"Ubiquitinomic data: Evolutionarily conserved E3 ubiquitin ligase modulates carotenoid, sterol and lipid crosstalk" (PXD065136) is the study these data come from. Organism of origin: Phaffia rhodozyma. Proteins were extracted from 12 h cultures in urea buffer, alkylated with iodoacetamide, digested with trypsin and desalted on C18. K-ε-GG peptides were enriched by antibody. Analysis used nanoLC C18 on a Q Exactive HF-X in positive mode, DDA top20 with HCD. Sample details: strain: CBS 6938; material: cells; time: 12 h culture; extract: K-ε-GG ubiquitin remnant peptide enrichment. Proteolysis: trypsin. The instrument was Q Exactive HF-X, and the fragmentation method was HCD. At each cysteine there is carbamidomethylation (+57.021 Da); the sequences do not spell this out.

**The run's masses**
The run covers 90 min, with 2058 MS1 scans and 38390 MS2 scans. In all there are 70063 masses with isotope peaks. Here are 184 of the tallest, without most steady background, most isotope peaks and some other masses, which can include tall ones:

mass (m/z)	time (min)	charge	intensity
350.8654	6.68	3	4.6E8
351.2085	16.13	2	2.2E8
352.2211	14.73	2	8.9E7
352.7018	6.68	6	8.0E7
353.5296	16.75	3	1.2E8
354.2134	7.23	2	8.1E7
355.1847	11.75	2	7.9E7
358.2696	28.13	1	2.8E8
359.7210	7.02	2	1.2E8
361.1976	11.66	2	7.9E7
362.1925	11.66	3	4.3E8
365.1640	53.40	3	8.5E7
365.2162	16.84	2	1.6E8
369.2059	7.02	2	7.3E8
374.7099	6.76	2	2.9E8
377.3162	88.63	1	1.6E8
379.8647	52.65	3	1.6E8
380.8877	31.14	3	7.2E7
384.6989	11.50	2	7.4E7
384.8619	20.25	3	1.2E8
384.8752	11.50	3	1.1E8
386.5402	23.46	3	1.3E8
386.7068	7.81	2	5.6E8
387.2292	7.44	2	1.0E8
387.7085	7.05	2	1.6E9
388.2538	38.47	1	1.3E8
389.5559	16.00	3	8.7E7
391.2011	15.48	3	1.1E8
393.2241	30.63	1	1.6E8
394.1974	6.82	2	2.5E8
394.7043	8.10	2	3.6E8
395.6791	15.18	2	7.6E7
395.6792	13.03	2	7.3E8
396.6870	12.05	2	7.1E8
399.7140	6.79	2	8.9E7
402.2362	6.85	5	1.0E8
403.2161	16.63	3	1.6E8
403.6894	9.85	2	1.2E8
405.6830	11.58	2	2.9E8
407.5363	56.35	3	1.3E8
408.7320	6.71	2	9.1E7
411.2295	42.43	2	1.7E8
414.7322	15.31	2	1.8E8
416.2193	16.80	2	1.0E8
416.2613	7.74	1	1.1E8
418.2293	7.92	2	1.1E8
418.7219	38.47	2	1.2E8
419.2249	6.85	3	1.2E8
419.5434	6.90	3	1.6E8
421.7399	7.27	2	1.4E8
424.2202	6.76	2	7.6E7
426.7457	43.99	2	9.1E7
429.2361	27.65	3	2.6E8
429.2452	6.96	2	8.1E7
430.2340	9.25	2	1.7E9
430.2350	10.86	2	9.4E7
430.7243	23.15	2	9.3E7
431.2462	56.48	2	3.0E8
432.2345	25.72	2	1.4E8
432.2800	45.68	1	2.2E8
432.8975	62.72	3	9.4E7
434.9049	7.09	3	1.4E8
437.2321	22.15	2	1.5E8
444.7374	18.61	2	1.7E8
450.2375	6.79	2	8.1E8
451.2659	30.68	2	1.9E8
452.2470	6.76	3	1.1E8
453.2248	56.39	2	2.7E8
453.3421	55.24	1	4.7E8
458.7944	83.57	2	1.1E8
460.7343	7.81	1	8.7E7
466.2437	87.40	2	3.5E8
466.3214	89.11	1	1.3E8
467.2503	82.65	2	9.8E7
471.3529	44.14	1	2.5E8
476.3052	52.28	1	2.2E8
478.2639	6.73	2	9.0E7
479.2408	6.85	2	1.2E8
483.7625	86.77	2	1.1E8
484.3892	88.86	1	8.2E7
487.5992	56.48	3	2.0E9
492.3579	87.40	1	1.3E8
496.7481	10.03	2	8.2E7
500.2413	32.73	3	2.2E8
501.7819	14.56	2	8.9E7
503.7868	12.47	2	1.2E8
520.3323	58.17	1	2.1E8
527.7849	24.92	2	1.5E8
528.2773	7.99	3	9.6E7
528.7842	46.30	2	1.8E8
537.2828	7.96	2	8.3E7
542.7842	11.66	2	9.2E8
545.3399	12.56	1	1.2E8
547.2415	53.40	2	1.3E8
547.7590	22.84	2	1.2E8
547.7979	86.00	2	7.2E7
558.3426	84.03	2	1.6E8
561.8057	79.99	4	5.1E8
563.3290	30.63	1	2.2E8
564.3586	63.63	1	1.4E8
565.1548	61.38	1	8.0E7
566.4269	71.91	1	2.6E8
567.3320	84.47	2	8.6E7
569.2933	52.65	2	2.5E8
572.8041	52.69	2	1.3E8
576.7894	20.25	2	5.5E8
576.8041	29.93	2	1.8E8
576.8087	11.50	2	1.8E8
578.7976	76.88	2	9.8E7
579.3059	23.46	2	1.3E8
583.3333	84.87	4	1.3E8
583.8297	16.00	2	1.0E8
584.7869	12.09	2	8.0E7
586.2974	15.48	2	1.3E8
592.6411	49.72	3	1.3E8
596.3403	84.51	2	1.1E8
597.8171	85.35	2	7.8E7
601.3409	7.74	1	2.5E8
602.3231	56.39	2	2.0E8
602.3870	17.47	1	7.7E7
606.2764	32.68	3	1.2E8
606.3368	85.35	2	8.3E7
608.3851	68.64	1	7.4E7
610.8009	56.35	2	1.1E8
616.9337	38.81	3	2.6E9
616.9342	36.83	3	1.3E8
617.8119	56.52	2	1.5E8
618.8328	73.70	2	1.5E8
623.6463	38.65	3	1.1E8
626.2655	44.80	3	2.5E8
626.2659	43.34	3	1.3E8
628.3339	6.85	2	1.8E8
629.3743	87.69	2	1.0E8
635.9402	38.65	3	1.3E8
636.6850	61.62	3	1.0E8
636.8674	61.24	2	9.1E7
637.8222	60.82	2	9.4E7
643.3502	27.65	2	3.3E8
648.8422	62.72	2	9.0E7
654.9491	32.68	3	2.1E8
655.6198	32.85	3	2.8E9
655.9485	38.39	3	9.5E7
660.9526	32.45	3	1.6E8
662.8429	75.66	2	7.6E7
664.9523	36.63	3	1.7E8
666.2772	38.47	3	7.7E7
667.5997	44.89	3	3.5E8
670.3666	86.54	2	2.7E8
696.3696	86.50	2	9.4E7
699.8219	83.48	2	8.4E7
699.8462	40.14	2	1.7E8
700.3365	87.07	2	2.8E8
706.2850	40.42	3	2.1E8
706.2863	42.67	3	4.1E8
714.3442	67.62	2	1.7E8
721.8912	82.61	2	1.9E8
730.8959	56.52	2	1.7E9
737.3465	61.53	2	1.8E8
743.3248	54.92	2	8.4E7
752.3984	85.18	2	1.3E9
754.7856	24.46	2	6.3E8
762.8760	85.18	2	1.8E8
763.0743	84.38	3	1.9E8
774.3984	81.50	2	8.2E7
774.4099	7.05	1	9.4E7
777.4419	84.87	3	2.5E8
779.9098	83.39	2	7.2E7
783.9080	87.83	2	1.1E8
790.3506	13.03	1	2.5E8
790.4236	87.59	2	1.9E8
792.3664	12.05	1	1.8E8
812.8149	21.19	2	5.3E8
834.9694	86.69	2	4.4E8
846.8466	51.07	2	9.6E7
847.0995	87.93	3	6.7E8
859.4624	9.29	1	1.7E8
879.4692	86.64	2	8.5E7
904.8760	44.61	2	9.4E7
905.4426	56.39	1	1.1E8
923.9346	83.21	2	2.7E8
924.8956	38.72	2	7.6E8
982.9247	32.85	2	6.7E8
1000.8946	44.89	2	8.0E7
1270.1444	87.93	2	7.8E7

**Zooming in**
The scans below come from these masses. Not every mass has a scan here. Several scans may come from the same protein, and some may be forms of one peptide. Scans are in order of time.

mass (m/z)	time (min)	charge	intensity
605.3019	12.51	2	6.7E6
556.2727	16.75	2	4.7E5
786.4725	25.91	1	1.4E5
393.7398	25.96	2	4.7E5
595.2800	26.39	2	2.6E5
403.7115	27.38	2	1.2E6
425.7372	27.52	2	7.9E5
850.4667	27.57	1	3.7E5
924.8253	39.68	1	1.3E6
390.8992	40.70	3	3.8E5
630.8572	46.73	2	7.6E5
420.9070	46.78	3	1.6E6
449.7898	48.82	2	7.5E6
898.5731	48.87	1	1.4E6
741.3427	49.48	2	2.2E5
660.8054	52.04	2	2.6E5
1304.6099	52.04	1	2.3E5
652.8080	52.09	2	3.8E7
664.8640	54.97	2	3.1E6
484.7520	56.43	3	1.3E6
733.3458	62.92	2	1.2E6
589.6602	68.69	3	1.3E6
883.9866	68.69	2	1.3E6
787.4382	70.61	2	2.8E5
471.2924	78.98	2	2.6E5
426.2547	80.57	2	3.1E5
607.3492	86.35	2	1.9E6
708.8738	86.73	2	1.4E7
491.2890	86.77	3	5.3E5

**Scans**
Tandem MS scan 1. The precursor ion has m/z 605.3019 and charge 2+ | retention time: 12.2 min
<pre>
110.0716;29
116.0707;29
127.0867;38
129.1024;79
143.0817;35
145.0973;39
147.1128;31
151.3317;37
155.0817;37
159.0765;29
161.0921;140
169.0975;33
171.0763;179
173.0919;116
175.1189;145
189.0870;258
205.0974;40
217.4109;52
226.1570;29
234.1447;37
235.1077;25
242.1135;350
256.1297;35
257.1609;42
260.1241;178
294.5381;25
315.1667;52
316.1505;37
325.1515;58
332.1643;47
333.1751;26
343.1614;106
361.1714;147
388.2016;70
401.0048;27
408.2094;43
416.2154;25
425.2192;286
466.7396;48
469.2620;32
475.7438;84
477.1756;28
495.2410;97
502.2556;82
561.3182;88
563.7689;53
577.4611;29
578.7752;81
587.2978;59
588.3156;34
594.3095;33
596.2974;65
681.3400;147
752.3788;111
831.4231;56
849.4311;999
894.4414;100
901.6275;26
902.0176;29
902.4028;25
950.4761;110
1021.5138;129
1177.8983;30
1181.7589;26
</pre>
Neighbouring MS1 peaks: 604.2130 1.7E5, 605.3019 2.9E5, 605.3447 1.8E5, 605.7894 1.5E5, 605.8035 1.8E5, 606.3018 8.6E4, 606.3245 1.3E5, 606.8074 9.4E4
Matched peaks:
- 147.11: y1
- 234.14: y2
- 408.21: y4
- 495.24: y5
- 594.31: y6
- 681.34: y7
- 752.38: y8
- 849.43: y9
- 425.22: y9^2+
- 950.48: y10
- 475.74: y10^2+
- 1021.51: y11
- 189.09: b2
- 260.12: b3
- 361.17: b4
- 129.10: y1-18
- 831.42: y9-18
- 416.22: y9-18^2+
- 466.74: y10-18^2+
- 502.26: y11-18^2+
- 171.08: b2-18
- 242.11: b3-18
- 343.16: b4-18
- 161.09: a2
- 333.18: a4
- 596.30: parent-18^2+
- 145.10: internal AT-28
- 155.08: internal AT-18
- 159.08: internal SA
- 169.10: internal PA
- 173.09: internal AT
- 256.13: internal PAS
Peptide candidates: {"TSATPASVSSSSK": "very high, 99%"}
From: GTPase (A0A0F7SUR3, Phaffia rhodozyma)

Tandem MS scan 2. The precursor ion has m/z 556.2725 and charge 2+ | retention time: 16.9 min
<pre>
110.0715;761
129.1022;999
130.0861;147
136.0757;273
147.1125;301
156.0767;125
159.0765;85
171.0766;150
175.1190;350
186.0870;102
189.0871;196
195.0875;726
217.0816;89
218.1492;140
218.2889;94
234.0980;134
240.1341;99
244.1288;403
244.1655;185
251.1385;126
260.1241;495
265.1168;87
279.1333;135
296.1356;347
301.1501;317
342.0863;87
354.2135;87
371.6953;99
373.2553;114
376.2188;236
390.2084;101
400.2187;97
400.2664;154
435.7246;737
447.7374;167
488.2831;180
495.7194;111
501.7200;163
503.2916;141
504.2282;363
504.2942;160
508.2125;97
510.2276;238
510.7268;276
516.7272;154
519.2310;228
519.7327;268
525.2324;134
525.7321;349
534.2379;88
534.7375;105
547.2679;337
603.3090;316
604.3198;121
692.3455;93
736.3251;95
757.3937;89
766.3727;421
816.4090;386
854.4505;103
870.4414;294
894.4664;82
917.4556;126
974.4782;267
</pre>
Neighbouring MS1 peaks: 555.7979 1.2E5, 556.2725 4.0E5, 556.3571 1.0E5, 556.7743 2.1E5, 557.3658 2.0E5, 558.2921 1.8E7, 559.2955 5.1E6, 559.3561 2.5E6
Matched peaks:
- 147.11: y1
- 218.15: y2
- 376.22: y4
- 816.41: y8
- 917.46: y9
- 974.48: y10
- 195.09: b2
- 296.14: b3
- 508.21: b5
- 736.33: b7
- 129.10: y1-18
- 130.09: y1-17
- 547.27: parent-18^2+
- 110.07: immonium H
Peptide candidates: {"HGTPDLDSAAK": "very high, 99%"}
From: GTPase (A0A0F7SUR3, Phaffia rhodozyma)

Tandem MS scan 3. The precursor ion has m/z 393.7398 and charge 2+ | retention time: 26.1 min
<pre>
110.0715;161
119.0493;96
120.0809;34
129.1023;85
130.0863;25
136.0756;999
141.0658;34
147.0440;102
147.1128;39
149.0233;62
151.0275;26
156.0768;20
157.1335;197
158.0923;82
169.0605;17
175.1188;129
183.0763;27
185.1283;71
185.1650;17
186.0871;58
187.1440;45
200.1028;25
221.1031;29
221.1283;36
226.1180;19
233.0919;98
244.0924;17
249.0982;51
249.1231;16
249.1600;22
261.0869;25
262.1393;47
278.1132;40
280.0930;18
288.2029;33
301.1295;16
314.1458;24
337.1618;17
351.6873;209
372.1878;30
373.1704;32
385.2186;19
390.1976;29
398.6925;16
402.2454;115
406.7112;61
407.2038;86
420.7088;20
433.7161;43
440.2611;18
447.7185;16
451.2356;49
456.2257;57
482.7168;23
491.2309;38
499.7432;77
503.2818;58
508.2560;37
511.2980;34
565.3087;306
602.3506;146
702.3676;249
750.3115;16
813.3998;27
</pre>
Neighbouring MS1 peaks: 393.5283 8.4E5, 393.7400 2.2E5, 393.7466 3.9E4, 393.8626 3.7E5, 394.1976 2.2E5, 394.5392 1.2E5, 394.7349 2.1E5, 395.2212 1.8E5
Matched peaks:
- 147.11: y1
- 262.14: y2
- 390.20: y3
- 503.28: y4
- 602.35: y5
- 185.13: b2
- 129.10: y1-18
- 130.09: y1-17
- 372.19: y3-18
- 373.17: y3-17
- 157.13: a2
Peptide candidates: {"AIVLQDK": "high, 90%"}
From: 60 kDa chaperonin (A0A0F7SNM6, Phaffia rhodozyma)

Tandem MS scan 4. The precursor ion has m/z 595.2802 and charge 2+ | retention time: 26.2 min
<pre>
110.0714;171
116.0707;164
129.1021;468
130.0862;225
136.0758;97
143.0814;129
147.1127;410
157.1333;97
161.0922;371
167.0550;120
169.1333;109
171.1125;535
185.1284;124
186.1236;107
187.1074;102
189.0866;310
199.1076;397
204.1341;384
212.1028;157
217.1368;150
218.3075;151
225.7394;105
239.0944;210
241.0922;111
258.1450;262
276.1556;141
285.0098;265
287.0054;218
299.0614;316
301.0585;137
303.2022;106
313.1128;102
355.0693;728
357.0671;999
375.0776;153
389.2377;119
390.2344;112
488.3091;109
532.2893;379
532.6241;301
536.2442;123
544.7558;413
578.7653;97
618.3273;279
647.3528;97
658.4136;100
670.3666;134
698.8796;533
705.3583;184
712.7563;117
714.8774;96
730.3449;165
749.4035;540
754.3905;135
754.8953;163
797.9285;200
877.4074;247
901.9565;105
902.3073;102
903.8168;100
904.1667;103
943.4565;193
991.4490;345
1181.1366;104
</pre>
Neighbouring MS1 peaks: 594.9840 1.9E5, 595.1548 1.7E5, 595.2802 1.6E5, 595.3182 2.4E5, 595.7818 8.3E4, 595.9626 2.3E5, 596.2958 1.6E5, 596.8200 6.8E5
Matched peaks:
- 147.11: y1
- 204.13: y2
- 303.20: y3
- 390.23: y4
- 618.33: y6
- 705.36: y7
- 877.41: y9
- 991.45: y10
- 544.76: y11^2+
- 199.11: b2
- 129.10: y1-18
- 130.09: y1-17
- 186.12: y2-18
- 187.11: y2-17
- 536.24: y11-17^2+
- 171.11: a2
Peptide candidates: {"TPNGDSPMSVGK": "very high, 99%"}
From: GTPase (A0A0F7SUR3, Phaffia rhodozyma)

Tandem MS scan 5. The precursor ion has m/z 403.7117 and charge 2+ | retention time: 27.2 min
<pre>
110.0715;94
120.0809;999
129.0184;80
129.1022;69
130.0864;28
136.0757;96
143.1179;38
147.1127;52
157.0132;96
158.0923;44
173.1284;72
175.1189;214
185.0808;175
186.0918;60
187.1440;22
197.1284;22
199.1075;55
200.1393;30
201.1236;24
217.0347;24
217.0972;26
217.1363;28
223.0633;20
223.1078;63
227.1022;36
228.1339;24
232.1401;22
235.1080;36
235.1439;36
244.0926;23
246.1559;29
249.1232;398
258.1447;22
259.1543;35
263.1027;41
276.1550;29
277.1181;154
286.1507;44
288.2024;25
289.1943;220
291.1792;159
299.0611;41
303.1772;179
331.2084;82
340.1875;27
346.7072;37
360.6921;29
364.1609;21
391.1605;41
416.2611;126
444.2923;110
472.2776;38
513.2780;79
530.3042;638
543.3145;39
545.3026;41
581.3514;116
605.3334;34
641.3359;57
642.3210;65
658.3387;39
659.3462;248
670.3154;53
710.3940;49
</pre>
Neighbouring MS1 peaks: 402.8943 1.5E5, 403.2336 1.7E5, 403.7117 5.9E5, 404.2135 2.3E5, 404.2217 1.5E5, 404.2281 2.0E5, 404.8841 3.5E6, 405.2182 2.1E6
Matched peaks:
- 175.12: y1
- 246.16: y2
- 303.18: y3
- 416.26: y4
- 530.30: y5
- 659.35: y6
- 277.12: b2
- 391.16: b3
- 158.09: y1-17
- 286.15: y3-17
- 513.28: y5-17
- 641.34: y6-18
- 642.32: y6-17
- 249.12: a2
- 200.14: internal NL-28
- 228.13: internal NL
- 244.09: internal EN
- 120.08: immonium F
Peptide candidates: {"FENLGAR": "very high, 99%"}
From: 60 kDa chaperonin (A0A0F7SNM6, Phaffia rhodozyma)

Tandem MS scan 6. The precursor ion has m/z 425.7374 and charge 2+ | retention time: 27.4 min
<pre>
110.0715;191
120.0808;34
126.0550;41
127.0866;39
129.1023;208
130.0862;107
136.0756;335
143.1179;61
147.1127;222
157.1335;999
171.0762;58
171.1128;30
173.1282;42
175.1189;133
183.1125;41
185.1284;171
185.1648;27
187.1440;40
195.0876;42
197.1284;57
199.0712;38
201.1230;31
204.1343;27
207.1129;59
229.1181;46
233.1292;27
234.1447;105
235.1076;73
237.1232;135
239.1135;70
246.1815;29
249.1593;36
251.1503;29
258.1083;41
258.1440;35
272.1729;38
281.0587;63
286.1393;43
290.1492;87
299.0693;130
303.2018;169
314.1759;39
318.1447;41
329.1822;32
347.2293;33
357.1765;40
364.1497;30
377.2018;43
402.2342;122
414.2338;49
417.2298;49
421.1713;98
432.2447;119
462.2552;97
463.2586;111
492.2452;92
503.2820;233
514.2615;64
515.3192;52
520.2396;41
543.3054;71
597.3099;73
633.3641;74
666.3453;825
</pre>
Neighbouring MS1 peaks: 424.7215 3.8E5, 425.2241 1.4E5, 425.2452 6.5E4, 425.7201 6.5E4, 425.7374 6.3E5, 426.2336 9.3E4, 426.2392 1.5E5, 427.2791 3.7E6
Matched peaks:
- 147.11: y1
- 246.18: y2
- 303.20: y3
- 432.24: y4
- 503.28: y5
- 666.35: y6
- 185.13: b2
- 129.10: y1-18
- 130.09: y1-17
- 414.23: y4-18
- 157.13: a2
- 207.11: internal YA-28
- 235.11: internal YA
- 258.11: internal AEG
- 286.14: internal EGV
- 357.18: internal AEGV
- 364.15: internal YAE
- 421.17: internal YAEG
- 136.08: immonium Y
Peptide candidates: {"AIYAEGVK": "high, 95%"}
From: 60 kDa chaperonin (A0A0F7SNM6, Phaffia rhodozyma)

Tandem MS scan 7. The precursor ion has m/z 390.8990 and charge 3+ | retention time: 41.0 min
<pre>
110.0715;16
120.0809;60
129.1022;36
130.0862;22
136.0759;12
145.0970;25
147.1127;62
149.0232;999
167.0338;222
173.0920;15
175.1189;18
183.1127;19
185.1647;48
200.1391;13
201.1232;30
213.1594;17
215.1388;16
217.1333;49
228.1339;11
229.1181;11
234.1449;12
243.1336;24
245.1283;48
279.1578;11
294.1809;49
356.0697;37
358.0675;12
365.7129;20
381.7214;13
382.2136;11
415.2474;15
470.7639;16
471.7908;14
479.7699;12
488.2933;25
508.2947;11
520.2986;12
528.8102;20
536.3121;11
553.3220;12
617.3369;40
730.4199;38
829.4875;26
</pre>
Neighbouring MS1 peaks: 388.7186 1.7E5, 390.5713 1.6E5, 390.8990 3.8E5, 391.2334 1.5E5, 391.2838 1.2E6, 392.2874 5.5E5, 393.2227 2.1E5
Matched peaks:
- 175.12: y1
- 488.29: y4
- 617.34: y5
- 730.42: y6
- 365.71: y6^2+
- 829.49: y7
- 415.25: y7^2+
- 479.77: y8^2+
- 536.31: y9^2+
- 213.16: b2
- 470.76: y8-18^2+
- 185.16: a2
Peptide candidates: {"VLEVLEANKR": "high, 90%"}
From: 60 kDa chaperonin (A0A0F7SNM6, Phaffia rhodozyma)

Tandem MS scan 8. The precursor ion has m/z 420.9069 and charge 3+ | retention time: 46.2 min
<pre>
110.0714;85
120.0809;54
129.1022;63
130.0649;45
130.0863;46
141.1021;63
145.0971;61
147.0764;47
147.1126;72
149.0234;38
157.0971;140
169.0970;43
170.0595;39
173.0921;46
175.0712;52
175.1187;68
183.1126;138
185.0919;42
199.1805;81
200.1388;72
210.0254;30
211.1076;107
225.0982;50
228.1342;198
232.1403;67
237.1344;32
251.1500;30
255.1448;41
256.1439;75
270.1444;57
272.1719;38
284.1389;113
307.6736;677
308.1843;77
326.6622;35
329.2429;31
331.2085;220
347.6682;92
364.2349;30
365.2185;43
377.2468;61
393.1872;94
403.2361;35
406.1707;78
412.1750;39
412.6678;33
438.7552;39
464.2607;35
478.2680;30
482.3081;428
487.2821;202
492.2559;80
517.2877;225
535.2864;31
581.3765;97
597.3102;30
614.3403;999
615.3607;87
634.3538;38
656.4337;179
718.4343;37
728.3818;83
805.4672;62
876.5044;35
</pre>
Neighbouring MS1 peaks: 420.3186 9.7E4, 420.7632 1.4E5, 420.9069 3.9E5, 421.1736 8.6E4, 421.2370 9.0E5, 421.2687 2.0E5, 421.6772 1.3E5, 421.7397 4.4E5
Matched peaks:
- 175.12: y1
- 272.17: y2
- 482.31: y4
- 581.38: y5
- 718.43: y6
- 805.47: y7
- 403.24: y7^2+
- 876.50: y8
- 438.76: y8^2+
- 487.28: y9^2+
- 175.07: b2
- 255.14: y2-17
- 270.14: b3-18
- 147.08: a2
- 393.19: internal PASH
- 492.26: internal PASHV
- 110.07: immonium H
Peptide candidates: {"SSIPASHVPLPR": "very high, 99%"}
From: GTPase (A0A0F7SUR3, Phaffia rhodozyma)
Probably mixed in: INPWVGR [z=2] - b2 228.13, y2 232.14, y3 331.21, y4 517.29, y5 614.34, y6 728.38

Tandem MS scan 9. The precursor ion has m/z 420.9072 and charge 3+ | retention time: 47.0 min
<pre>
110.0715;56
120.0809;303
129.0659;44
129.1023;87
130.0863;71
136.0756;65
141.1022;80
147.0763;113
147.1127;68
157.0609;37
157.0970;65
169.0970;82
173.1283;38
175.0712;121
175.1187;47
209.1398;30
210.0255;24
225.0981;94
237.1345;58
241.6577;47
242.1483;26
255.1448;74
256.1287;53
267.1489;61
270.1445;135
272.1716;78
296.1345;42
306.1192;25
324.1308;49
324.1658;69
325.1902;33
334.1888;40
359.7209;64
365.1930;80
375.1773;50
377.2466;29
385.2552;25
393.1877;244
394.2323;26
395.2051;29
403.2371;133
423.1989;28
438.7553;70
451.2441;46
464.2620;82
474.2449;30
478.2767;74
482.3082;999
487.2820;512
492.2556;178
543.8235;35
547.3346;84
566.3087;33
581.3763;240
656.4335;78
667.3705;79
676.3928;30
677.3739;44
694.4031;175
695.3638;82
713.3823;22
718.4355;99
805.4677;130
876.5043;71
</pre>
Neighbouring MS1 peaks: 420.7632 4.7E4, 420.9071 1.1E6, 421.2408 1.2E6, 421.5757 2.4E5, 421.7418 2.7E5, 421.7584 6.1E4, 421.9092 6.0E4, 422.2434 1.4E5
The same precursor as scan 8. The peaks in common include that scan's y4, y5, y6, y7, y7^2+, y8, y8^2+ and y9^2+.
Matched peaks:
- 175.12: y1
- 272.17: y2
- 385.26: y3
- 482.31: y4
- 241.66: y4^2+
- 581.38: y5
- 718.44: y6
- 359.72: y6^2+
- 805.47: y7
- 403.24: y7^2+
- 876.50: y8
- 438.76: y8^2+
- 487.28: y9^2+
- 325.19: y9^3+
- 543.82: y10^2+
- 175.07: b2
- 255.14: y2-17
- 394.23: y7-18^2+
- 478.28: y9-18^2+
- 157.06: b2-18
- 270.14: b3-18
- 147.08: a2
- 141.10: internal PA-28
- 169.10: internal PA
- 209.14: internal HV-28
- 225.10: internal SH
- 237.13: internal HV
- 256.13: internal PAS
- 296.13: internal ASH
- 324.17: internal SHV
- 334.19: internal HVP
- 393.19: internal PASH
- 395.21: internal ASHV
- 492.26: internal PASHV
- 110.07: immonium H
Peptide candidates: {"SSIPASHVPLPR": "very high, 99%"}
From: GTPase (A0A0F7SUR3, Phaffia rhodozyma)

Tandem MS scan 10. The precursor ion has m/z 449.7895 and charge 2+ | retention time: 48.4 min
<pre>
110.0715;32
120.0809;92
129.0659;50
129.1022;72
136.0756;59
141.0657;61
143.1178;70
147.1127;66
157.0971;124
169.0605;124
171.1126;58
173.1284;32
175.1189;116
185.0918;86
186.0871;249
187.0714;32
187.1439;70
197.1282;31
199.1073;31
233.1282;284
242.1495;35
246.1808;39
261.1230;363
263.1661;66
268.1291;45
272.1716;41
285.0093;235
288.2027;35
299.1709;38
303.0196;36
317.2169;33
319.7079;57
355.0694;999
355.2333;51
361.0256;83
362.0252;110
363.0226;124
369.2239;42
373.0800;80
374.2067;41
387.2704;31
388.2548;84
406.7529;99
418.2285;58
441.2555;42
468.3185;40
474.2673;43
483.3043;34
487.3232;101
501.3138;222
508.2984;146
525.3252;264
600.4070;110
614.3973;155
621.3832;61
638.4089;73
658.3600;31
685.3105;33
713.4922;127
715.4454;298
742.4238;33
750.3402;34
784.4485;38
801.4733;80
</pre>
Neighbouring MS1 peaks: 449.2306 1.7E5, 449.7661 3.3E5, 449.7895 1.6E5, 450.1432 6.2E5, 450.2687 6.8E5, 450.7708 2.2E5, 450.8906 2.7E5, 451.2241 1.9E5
Matched peaks:
- 147.11: y1
- 246.18: y2
- 317.22: y3
- 388.25: y4
- 487.32: y5
- 600.41: y6
- 713.49: y7
- 186.09: b2
- 299.17: b3
- 129.10: y1-18
- 169.06: b2-17
Peptide candidates: {"GQLLVAAVK": "high, 90%"}
From: 60 kDa chaperonin (A0A0F7SNM6, Phaffia rhodozyma)

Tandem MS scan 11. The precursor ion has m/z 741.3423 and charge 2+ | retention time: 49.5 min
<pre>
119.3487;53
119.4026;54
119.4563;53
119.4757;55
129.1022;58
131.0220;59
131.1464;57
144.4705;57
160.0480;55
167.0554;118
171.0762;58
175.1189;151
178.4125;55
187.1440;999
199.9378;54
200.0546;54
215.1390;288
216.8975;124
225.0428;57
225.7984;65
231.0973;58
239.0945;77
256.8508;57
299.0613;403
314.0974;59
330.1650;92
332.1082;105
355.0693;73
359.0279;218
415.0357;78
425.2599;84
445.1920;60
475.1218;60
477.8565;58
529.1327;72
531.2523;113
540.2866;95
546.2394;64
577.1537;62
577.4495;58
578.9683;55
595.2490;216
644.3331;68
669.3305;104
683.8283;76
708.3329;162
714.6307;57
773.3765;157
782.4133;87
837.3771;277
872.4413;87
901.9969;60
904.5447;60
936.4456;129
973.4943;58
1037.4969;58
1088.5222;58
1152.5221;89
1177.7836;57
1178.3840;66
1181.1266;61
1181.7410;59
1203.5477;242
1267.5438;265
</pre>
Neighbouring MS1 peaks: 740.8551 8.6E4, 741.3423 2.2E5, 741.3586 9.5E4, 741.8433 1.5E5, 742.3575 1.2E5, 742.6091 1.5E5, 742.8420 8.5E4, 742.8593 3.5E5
Matched peaks:
- 175.12: y1
- 595.25: y5
- 708.33: y6
- 837.38: y7
- 936.45: y8
- 1037.50: y9
- 1152.52: y10
- 1267.54: y11
- 215.14: b2
- 330.17: b3
- 445.19: b4
- 546.24: b5
- 531.25: y5-64
- 644.33: y6-64
- 773.38: y7-64
- 872.44: y8-64
- 973.49: y9-64
- 1088.52: y10-64
- 1203.55: y11-64
- 187.14: a2
- 314.10: internal DDT-18
- 332.11: internal DDT
Peptide candidates: {"TIDDTVEISEGM[Oxidation]R": "very high, 99%"}
From: 60 kDa chaperonin (A0A0F7SNM6, Phaffia rhodozyma)

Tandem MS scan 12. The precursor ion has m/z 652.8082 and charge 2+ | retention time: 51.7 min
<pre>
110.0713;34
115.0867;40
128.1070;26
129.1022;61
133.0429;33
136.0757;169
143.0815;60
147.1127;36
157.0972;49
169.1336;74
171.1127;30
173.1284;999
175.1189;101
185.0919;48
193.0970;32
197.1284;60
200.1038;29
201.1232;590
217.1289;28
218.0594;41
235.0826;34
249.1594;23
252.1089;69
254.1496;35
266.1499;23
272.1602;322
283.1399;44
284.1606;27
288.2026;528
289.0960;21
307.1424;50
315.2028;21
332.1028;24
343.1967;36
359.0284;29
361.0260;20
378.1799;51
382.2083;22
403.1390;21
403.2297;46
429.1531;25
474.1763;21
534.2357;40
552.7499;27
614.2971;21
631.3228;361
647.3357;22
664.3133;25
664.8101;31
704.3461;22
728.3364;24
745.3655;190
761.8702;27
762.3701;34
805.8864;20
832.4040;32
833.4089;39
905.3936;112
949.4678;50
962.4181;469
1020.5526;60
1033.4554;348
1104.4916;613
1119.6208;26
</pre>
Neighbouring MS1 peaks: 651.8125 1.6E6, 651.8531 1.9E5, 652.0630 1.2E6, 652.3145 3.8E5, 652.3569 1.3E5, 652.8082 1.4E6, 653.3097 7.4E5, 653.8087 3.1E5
Matched peaks:
- 175.12: y1
- 288.20: y2
- 403.23: y3
- 631.32: y5
- 745.37: y6
- 905.39: y7
- 962.42: y8
- 1033.46: y9
- 1104.49: y10
- 552.75: y10^2+
- 201.12: b2
- 272.16: b3
- 343.20: b4
- 614.30: y5-17
- 728.34: y6-17
- 254.15: b3-18
- 382.21: b5-18
- 173.13: a2
- 315.20: a4
- 115.09: internal AA-28
- 143.08: internal AA
- 171.11: internal VA
- 200.10: internal AAG
- 218.06: internal GC
- 289.10: internal AGC
- 332.10: internal GCN
- 403.14: internal AGCN
- 429.15: internal GCNP
- 133.04: immonium C(cam)
Peptide candidates: {"TVAAGCNPMDLR": "very high, 99%"}
From: 60 kDa chaperonin (A0A0F7SNM6, Phaffia rhodozyma)

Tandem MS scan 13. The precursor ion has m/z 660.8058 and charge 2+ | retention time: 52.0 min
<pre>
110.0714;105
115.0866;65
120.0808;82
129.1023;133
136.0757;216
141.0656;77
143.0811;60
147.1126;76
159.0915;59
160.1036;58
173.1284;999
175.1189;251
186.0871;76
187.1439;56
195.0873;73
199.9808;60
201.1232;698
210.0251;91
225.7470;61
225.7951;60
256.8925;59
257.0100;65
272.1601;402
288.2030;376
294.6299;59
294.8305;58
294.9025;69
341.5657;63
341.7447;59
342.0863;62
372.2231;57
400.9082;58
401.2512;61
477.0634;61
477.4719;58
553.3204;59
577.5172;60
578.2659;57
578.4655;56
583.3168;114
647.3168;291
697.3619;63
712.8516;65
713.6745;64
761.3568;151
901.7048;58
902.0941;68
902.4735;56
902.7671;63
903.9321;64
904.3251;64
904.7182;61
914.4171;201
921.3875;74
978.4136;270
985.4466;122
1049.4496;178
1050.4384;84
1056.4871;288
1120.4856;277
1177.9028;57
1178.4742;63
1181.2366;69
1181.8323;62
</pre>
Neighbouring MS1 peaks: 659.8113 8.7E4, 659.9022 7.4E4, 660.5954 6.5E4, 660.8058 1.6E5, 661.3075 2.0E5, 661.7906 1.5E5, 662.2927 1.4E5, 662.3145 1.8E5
Compared with scan 12, this peptide measures about 16.00 Da heavier. Shared peaks include scan 12's b2, b3, y1 and y2. Moved by the same mass: scan 12's y5 to 647.32, y6 to 761.36, y7 to 921.39, y8 to 978.41, y9 to 1049.45.
Matched peaks:
- 175.12: y1
- 288.20: y2
- 647.32: y5
- 761.36: y6
- 921.39: y7
- 978.41: y8
- 1049.45: y9
- 1120.49: y10
- 201.12: b2
- 272.16: b3
- 583.32: y5-64
- 697.36: y6-64
- 914.42: y8-64
- 985.45: y9-64
- 1056.49: y10-64
- 173.13: a2
- 115.09: internal AA-28
- 143.08: internal AA
Peptide candidates: {"TVAAGCNPM[Oxidation]DLR": "very high, 99%"}
From: 60 kDa chaperonin (A0A0F7SNM6, Phaffia rhodozyma)

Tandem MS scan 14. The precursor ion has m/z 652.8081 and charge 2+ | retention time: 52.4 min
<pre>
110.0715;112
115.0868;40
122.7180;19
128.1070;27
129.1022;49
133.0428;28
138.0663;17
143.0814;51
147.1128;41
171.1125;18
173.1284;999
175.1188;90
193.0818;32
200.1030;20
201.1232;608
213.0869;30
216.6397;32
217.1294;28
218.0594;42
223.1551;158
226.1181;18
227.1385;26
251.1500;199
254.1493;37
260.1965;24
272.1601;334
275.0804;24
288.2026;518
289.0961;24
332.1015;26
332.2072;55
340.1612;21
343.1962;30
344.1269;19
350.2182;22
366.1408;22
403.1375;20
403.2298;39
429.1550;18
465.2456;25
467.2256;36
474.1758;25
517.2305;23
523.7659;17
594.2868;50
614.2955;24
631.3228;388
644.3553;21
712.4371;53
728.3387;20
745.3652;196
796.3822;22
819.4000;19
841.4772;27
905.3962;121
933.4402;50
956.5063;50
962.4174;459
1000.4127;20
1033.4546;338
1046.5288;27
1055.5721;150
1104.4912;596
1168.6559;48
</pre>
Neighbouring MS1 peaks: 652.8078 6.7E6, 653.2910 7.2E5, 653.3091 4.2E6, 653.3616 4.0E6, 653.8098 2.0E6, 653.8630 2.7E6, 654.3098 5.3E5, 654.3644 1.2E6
Same precursor as scan 12. The peaks in common include scan 12's y2, y3, y5, y6, y7, y8, y9 and y10.
Matched peaks:
- 175.12: y1
- 288.20: y2
- 403.23: y3
- 631.32: y5
- 745.37: y6
- 905.40: y7
- 962.42: y8
- 1033.45: y9
- 517.23: y9^2+
- 1104.49: y10
- 201.12: b2
- 272.16: b3
- 343.20: b4
- 614.30: y5-17
- 728.34: y6-17
- 254.15: b3-18
- 173.13: a2
- 115.09: internal AA-28
- 143.08: internal AA
- 171.11: internal VA
- 200.10: internal AAG
- 218.06: internal GC
- 275.08: internal CN
- 289.10: internal AGC
- 332.10: internal GCN
- 344.13: internal PMD
- 403.14: internal AGCN
- 429.16: internal GCNP
- 133.04: immonium C(cam)
Peptide candidates: {"TVAAGCNPMDLR": "very high, 99%"}
From: 60 kDa chaperonin (A0A0F7SNM6, Phaffia rhodozyma)

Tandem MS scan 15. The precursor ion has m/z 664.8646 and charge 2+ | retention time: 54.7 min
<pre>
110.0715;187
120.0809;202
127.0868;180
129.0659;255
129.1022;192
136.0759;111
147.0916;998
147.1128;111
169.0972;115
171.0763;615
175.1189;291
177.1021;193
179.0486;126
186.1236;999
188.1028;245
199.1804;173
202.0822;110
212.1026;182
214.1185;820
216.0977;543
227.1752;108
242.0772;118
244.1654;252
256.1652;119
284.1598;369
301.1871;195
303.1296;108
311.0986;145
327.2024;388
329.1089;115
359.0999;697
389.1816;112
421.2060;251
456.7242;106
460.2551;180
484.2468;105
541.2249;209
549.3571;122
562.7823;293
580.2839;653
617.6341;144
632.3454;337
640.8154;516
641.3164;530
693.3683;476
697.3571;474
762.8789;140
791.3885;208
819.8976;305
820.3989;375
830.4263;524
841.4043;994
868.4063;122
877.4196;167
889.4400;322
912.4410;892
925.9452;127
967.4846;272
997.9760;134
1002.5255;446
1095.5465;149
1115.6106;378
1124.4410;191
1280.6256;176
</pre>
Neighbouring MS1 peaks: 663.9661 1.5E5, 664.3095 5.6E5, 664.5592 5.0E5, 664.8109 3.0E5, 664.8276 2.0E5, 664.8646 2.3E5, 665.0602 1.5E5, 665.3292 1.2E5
Matched peaks:
- 147.11: y1
- 244.17: y2
- 632.35: y6
- 889.44: y8
- 1002.53: y9
- 1115.61: y10
- 214.12: b2
- 327.20: b3
- 129.10: y1-18
- 186.12: a2
- 389.18: internal QPY
- 136.08: immonium Y
Peptide candidates: {"NVIIEQPYGAPK": "very high, 98%"}
From: 60 kDa chaperonin (A0A0F7SNM6, Phaffia rhodozyma)

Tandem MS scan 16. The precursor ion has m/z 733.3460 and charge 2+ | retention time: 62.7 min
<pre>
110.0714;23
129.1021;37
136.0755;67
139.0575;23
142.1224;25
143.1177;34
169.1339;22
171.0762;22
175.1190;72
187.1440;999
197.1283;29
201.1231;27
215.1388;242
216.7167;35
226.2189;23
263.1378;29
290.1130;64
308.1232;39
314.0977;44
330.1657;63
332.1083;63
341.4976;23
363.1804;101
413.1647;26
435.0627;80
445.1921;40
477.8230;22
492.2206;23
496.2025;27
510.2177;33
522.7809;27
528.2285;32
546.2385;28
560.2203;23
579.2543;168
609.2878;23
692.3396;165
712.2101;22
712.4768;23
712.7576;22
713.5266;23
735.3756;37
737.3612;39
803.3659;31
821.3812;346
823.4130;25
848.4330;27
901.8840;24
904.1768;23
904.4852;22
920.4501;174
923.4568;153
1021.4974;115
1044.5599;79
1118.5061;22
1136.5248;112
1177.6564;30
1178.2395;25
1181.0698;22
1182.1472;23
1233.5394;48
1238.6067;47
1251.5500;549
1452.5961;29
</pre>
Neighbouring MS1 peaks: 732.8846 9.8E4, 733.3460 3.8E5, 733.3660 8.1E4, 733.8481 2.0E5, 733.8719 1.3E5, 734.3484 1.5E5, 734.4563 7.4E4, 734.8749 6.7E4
Against scan 11, the neutral mass is about 15.99 Da lighter. Shared peaks include scan 11's b2, b3, b4, b5 and y1. Shifted by that mass: that scan's y5 to 579.25, y6 to 692.34, y7 to 821.38, y8 to 920.45, y9 to 1021.50.
Matched peaks:
- 175.12: y1
- 363.18: y3
- 492.22: y4
- 579.25: y5
- 692.34: y6
- 821.38: y7
- 920.45: y8
- 1021.50: y9
- 1136.52: y10
- 1251.55: y11
- 215.14: b2
- 330.17: b3
- 445.19: b4
- 546.24: b5
- 803.37: y7-18
- 1118.51: y10-18
- 1233.54: y11-18
- 197.13: b2-18
- 528.23: b5-18
- 187.14: a2
- 201.12: internal TV
- 314.10: internal DDT-18
- 332.11: internal DDT
Peptide candidates: {"TIDDTVEISEGMR": "very high, 99%"}
From: 60 kDa chaperonin (A0A0F7SNM6, Phaffia rhodozyma)

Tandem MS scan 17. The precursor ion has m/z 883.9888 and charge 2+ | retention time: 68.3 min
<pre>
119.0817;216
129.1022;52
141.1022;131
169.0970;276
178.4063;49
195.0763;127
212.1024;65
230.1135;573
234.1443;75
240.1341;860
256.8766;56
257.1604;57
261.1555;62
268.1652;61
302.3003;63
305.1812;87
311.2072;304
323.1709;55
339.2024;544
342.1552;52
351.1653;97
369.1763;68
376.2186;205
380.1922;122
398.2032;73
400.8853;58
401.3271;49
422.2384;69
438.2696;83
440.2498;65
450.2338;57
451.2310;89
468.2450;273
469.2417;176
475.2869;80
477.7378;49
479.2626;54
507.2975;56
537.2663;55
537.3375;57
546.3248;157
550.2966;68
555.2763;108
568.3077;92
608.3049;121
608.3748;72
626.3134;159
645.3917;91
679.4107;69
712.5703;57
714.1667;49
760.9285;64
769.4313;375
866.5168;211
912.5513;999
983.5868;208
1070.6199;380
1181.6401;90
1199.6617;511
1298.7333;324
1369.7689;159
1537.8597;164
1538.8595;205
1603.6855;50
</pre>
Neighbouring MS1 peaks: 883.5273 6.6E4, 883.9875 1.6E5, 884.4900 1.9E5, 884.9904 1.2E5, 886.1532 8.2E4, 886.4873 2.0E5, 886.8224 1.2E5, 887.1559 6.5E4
Matched peaks:
- 234.14: y2
- 305.18: y3
- 376.22: y4
- 475.29: y5
- 546.32: y6
- 645.39: y7
- 912.55: y10
- 983.59: y11
- 1070.62: y12
- 1199.66: y13
- 1298.73: y14
- 1369.77: y15
- 1537.86: y17
- 769.43: y17^2+
- 230.11: b2
- 398.20: b4
- 469.24: b5
- 568.31: b6
- 129.10: y1-18
- 212.10: b2-18
- 380.19: b4-18
- 451.23: b5-18
- 550.30: b6-18
- 141.10: internal PA-28
- 169.10: internal PA
- 240.13: internal PAA
- 268.17: internal PAV
- 339.20: internal PAAV
- 438.27: internal PAVVA
- 468.25: internal PAAVE
- 537.34: internal PAVVAV
- 555.28: internal PAAVES
- 1538.86: y17 13C
Peptide candidates: {"TQPAAVESAPAVVAVAASK": "very high, 99%"}
From: GTPase (A0A0F7SUR3, Phaffia rhodozyma)

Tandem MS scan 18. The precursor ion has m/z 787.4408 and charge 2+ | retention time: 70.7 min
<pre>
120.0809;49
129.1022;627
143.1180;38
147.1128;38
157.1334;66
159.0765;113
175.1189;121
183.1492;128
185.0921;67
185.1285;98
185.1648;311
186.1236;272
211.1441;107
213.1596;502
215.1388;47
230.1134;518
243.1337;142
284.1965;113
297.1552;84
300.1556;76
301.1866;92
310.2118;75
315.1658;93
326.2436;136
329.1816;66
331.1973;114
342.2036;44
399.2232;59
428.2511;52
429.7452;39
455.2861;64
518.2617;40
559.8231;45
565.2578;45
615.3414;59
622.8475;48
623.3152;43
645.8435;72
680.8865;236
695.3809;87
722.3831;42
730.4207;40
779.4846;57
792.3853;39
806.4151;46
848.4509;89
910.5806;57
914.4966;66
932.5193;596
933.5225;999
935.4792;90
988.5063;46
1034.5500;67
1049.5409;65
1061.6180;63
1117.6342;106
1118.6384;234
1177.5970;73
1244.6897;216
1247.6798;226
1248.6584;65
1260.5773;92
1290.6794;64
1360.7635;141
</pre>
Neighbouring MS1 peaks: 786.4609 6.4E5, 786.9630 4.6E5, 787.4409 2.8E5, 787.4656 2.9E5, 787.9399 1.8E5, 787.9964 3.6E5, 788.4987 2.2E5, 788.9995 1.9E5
Relative to scan 3, this peptide measures about 787.40 Da heavier. Shared peaks include scan 3's b2. Shifted by that mass: scan 3's y2 to 1049.54 (y9 here), y3 to 1177.60 (y10 here), y4 to 1290.68 (y11 here).
Matched peaks:
- 175.12: y1
- 806.42: y7
- 1049.54: y9
- 1177.60: y10
- 1290.68: y11
- 645.84: y11^2+
- 695.38: y12^2+
- 185.13: b2
- 284.20: b3
- 157.13: a2
- 120.08: immonium F
Peptide candidates: {"AIVLQDKFENLGAR": "high, 90%"}
From: 60 kDa chaperonin (A0A0F7SNM6, Phaffia rhodozyma)

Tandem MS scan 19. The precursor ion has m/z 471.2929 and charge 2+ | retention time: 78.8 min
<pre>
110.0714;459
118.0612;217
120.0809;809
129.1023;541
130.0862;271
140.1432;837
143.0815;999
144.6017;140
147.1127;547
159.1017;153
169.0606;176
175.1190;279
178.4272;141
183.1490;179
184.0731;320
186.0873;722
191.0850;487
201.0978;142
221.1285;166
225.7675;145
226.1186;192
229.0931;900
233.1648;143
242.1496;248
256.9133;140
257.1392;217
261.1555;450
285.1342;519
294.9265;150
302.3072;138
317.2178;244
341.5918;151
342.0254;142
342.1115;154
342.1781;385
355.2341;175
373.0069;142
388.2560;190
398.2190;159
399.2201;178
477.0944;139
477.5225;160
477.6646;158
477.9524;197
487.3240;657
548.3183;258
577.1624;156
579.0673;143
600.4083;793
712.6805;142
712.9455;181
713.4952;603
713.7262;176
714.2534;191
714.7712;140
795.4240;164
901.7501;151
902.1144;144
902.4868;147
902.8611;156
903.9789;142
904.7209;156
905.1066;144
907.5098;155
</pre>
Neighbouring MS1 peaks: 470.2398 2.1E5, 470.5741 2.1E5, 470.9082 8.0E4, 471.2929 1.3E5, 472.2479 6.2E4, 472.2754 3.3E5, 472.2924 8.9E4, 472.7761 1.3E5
Against scan 10, this peptide measures about 43.01 Da heavier. Recurring here: that scan's y1, y3, y4, y5, y6 and y7. Moved by the same mass: that scan's b2 to 229.09, b3 to 342.18.
Matched peaks:
- 147.11: y1
- 317.22: y3
- 388.26: y4
- 487.32: y5
- 600.41: y6
- 713.50: y7
- 229.09: b2
- 342.18: b3
- 129.10: y1-18
- 130.09: y1-17
- 201.10: a2
- 242.15: internal VAA
- 355.23: internal QLL
Peptide candidates: {"[Carbamyl]-GQLLVAAVK": "high, 90%"}
From: 60 kDa chaperonin (A0A0F7SNM6, Phaffia rhodozyma)

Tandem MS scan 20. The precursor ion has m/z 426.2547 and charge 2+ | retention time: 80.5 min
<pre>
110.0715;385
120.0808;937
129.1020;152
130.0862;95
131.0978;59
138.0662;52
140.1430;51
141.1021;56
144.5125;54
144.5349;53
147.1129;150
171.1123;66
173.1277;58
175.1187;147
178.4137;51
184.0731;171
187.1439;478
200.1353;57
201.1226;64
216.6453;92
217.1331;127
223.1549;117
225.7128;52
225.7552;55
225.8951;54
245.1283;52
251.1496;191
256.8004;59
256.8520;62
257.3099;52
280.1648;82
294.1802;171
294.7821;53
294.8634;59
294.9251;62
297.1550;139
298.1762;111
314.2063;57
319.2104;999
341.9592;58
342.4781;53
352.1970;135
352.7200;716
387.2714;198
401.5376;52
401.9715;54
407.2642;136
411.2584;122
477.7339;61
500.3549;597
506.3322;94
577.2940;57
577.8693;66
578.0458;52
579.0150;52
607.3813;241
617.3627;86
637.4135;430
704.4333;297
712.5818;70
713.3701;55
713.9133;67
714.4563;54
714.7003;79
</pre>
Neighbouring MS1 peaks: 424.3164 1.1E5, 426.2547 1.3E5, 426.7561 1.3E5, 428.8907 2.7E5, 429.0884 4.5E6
Matched peaks:
- 147.11: y1
- 294.18: y2
- 407.26: y3
- 506.33: y4
- 607.38: y5
- 704.43: y6
- 352.72: y6^2+
- 245.13: b2
- 129.10: y1-18
- 130.09: y1-17
- 217.13: a2
- 280.16: internal PTV-18
- 298.18: internal PTV
- 314.21: internal TVL
- 411.26: internal PTVL
- 120.08: immonium F
Peptide candidates: {"FPTVLFK": "very high, 99%"}
From: GTPase (A0A0F7SUR3, Phaffia rhodozyma)

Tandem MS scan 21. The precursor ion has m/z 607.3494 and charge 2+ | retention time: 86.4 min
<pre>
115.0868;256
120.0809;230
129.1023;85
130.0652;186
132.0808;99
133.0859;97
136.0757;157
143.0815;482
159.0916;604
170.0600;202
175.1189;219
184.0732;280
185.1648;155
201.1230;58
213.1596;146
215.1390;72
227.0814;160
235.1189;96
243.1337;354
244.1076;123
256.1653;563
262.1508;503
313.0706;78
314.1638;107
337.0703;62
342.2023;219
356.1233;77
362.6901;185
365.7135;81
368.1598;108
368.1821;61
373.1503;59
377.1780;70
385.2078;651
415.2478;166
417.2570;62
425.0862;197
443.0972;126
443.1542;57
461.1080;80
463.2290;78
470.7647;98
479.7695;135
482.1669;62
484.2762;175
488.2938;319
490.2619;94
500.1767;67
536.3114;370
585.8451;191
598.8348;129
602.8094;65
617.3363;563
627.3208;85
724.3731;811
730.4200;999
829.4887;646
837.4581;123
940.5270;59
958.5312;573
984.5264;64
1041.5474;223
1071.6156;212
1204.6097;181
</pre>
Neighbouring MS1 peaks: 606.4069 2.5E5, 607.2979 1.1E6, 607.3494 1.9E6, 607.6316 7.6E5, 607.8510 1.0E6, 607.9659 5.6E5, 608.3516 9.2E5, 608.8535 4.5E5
Against scan 7, the neutral mass is about 43.01 Da heavier. The peaks in common include scan 7's y4, y5, y6, y6^2+, y7, y7^2+, y8^2+ and y9^2+. Moved by the same mass: that scan's b2 to 256.17.
Matched peaks:
- 175.12: y1
- 417.26: y3
- 488.29: y4
- 617.34: y5
- 730.42: y6
- 365.71: y6^2+
- 829.49: y7
- 415.25: y7^2+
- 958.53: y8
- 479.77: y8^2+
- 1071.62: y9
- 536.31: y9^2+
- 143.08: b1
- 256.17: b2
- 385.21: b3
- 484.28: b4
- 940.53: y8-18
- 470.76: y8-18^2+
- 115.09: a1
- 598.83: parent-17^2+
- 185.16: internal VL-28
- 213.16: internal VL
- 215.14: internal LE-28
- 243.13: internal LE
- 342.20: internal LEV
Peptide candidates: {"[Carbamyl]-VLEVLEANKR": "high, 85%"}
From: 60 kDa chaperonin (A0A0F7SNM6, Phaffia rhodozyma)

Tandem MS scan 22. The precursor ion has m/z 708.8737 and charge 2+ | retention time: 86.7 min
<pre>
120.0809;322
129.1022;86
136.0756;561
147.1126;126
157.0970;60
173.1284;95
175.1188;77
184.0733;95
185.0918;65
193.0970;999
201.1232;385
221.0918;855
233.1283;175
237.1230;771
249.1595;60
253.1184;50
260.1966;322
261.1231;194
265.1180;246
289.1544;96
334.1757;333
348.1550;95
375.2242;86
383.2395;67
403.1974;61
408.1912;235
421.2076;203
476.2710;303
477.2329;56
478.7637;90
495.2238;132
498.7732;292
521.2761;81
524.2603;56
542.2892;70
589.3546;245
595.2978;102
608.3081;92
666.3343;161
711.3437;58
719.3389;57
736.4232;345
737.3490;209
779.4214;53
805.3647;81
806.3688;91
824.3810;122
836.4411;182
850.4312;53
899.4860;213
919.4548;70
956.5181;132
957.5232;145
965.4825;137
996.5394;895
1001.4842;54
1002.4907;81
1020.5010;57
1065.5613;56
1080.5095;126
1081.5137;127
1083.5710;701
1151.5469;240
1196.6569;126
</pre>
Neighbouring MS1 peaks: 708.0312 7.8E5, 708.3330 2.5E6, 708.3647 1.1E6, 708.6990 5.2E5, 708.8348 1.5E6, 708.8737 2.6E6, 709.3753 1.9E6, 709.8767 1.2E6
Matched peaks:
- 147.11: y1
- 260.20: y2
- 375.22: y3
- 476.27: y4
- 589.35: y5
- 736.42: y6
- 899.49: y7
- 996.54: y8
- 498.77: y8^2+
- 1083.57: y9
- 542.29: y9^2+
- 1196.66: y10
- 221.09: b2
- 334.18: b3
- 421.21: b4
- 129.10: y1-18
- 1065.56: y9-18
- 403.20: b4-18
- 193.10: a2
- 157.10: internal SP-28
- 173.13: internal IS-28
- 185.09: internal SP
- 201.12: internal IS
- 233.13: internal PY-28
- 261.12: internal PY
- 348.16: internal SPY
- 408.19: internal PYF
- 477.23: internal FITD
- 495.22: internal SPYF
- 521.28: internal PYFI
- 737.35: internal PYFITD
- 120.08: immonium F
- 136.08: immonium Y
Peptide candidates: {"GYISPYFITDLK": "very high, 99%"}
From: 60 kDa chaperonin (A0A0F7SNM6, Phaffia rhodozyma)

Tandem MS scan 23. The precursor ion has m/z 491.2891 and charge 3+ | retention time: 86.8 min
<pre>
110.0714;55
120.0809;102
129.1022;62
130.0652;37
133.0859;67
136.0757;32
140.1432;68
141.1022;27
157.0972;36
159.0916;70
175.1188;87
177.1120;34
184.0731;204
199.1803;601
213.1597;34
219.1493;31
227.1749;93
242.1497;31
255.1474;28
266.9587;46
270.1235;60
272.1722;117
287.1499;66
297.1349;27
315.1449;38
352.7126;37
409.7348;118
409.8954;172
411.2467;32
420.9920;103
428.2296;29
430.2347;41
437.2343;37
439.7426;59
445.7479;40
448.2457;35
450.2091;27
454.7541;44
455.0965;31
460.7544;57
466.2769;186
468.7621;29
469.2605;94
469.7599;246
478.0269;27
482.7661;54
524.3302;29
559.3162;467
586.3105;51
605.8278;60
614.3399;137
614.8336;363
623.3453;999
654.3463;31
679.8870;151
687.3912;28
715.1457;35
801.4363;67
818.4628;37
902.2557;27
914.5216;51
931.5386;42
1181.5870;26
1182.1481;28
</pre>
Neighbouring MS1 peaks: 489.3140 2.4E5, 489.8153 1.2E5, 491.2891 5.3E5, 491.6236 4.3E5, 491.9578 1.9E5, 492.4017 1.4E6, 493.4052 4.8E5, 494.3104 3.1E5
Matched peaks:
- 175.12: y1
- 272.17: y2
- 352.71: y5^2+
- 818.46: y6
- 409.73: y6^2+
- 931.54: y7
- 466.28: y7^2+
- 559.32: y8^2+
- 623.35: y9^2+
- 679.89: y10^2+
- 227.17: b2
- 255.15: y2-17
- 411.25: y3-17
- 524.33: y4-17
- 687.39: y5-17
- 801.44: y6-17
- 914.52: y7-17
- 614.83: y9-17^2+
- 199.18: a2
- 242.15: internal IQ
- 287.15: internal QW-28
- 315.14: internal QW
- 428.23: internal IQW
- 136.08: immonium Y
- 159.09: immonium W
Peptide candidates: {"LIQWLNYLRPR": "very high, 99%"}
From: GTPase (A0A0F7SUR3, Phaffia rhodozyma)

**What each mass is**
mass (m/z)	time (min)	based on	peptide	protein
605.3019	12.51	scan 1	TSATPASVSSSSK	GTPase (A0A0F7SUR3)
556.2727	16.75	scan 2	HGTPDLDSAAK	GTPase (A0A0F7SUR3)
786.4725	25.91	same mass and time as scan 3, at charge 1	AIVLQDK	60 kDa chaperonin (A0A0F7SNM6)
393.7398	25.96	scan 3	AIVLQDK	60 kDa chaperonin (A0A0F7SNM6)
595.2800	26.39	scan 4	TPNGDSPMSVGK	GTPase (A0A0F7SUR3)
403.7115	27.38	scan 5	FENLGAR	60 kDa chaperonin (A0A0F7SNM6)
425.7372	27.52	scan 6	AIYAEGVK	60 kDa chaperonin (A0A0F7SNM6)
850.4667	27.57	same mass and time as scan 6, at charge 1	AIYAEGVK	60 kDa chaperonin (A0A0F7SNM6)
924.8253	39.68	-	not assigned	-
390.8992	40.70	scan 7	VLEVLEANKR	60 kDa chaperonin (A0A0F7SNM6)
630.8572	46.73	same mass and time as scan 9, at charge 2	SSIPASHVPLPR	GTPase (A0A0F7SUR3)
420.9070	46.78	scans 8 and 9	SSIPASHVPLPR	GTPase (A0A0F7SUR3)
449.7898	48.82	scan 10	GQLLVAAVK	60 kDa chaperonin (A0A0F7SNM6)
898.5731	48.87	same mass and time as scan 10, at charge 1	GQLLVAAVK	60 kDa chaperonin (A0A0F7SNM6)
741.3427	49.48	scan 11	TIDDTVEISEGM[Oxidation]R	60 kDa chaperonin (A0A0F7SNM6)
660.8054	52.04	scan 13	TVAAGCNPM[Oxidation]DLR	60 kDa chaperonin (A0A0F7SNM6)
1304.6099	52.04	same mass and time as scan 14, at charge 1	TVAAGCNPMDLR	60 kDa chaperonin (A0A0F7SNM6)
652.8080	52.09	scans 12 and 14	TVAAGCNPMDLR	60 kDa chaperonin (A0A0F7SNM6)
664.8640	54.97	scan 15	NVIIEQPYGAPK	60 kDa chaperonin (A0A0F7SNM6)
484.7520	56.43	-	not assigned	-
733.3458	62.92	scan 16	TIDDTVEISEGMR	60 kDa chaperonin (A0A0F7SNM6)
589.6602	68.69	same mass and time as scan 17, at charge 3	TQPAAVESAPAVVAVAASK	GTPase (A0A0F7SUR3)
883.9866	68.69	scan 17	TQPAAVESAPAVVAVAASK	GTPase (A0A0F7SUR3)
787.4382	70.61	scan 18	AIVLQDKFENLGAR	60 kDa chaperonin (A0A0F7SNM6)
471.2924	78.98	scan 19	[Carbamyl]-GQLLVAAVK	60 kDa chaperonin (A0A0F7SNM6)
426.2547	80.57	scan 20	FPTVLFK	GTPase (A0A0F7SUR3)
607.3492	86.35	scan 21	[Carbamyl]-VLEVLEANKR	60 kDa chaperonin (A0A0F7SNM6)
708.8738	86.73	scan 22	GYISPYFITDLK	60 kDa chaperonin (A0A0F7SNM6)
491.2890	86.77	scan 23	LIQWLNYLRPR	GTPase (A0A0F7SUR3)

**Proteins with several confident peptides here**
- Scans 1, 2, 4, 8, 9, 17, 20 and 23: 7 peptides of GTPase (A0A0F7SUR3, Phaffia rhodozyma). These scans cover residues 201-230, 456-466, 644-656, 674-685 and 693-711 of its 809 residues.
- Scans 3, 5, 6, 7, 10, 11, 12, 13, 14, 15, 16, 18, 19, 21 and 22: 10 peptides of 60 kDa chaperonin (A0A0F7SNM6, Phaffia rhodozyma). These scans cover residues 60-71, 82-95, 121-140, 150-159, 205-217, 221-232 and 292-300 of its 577 residues.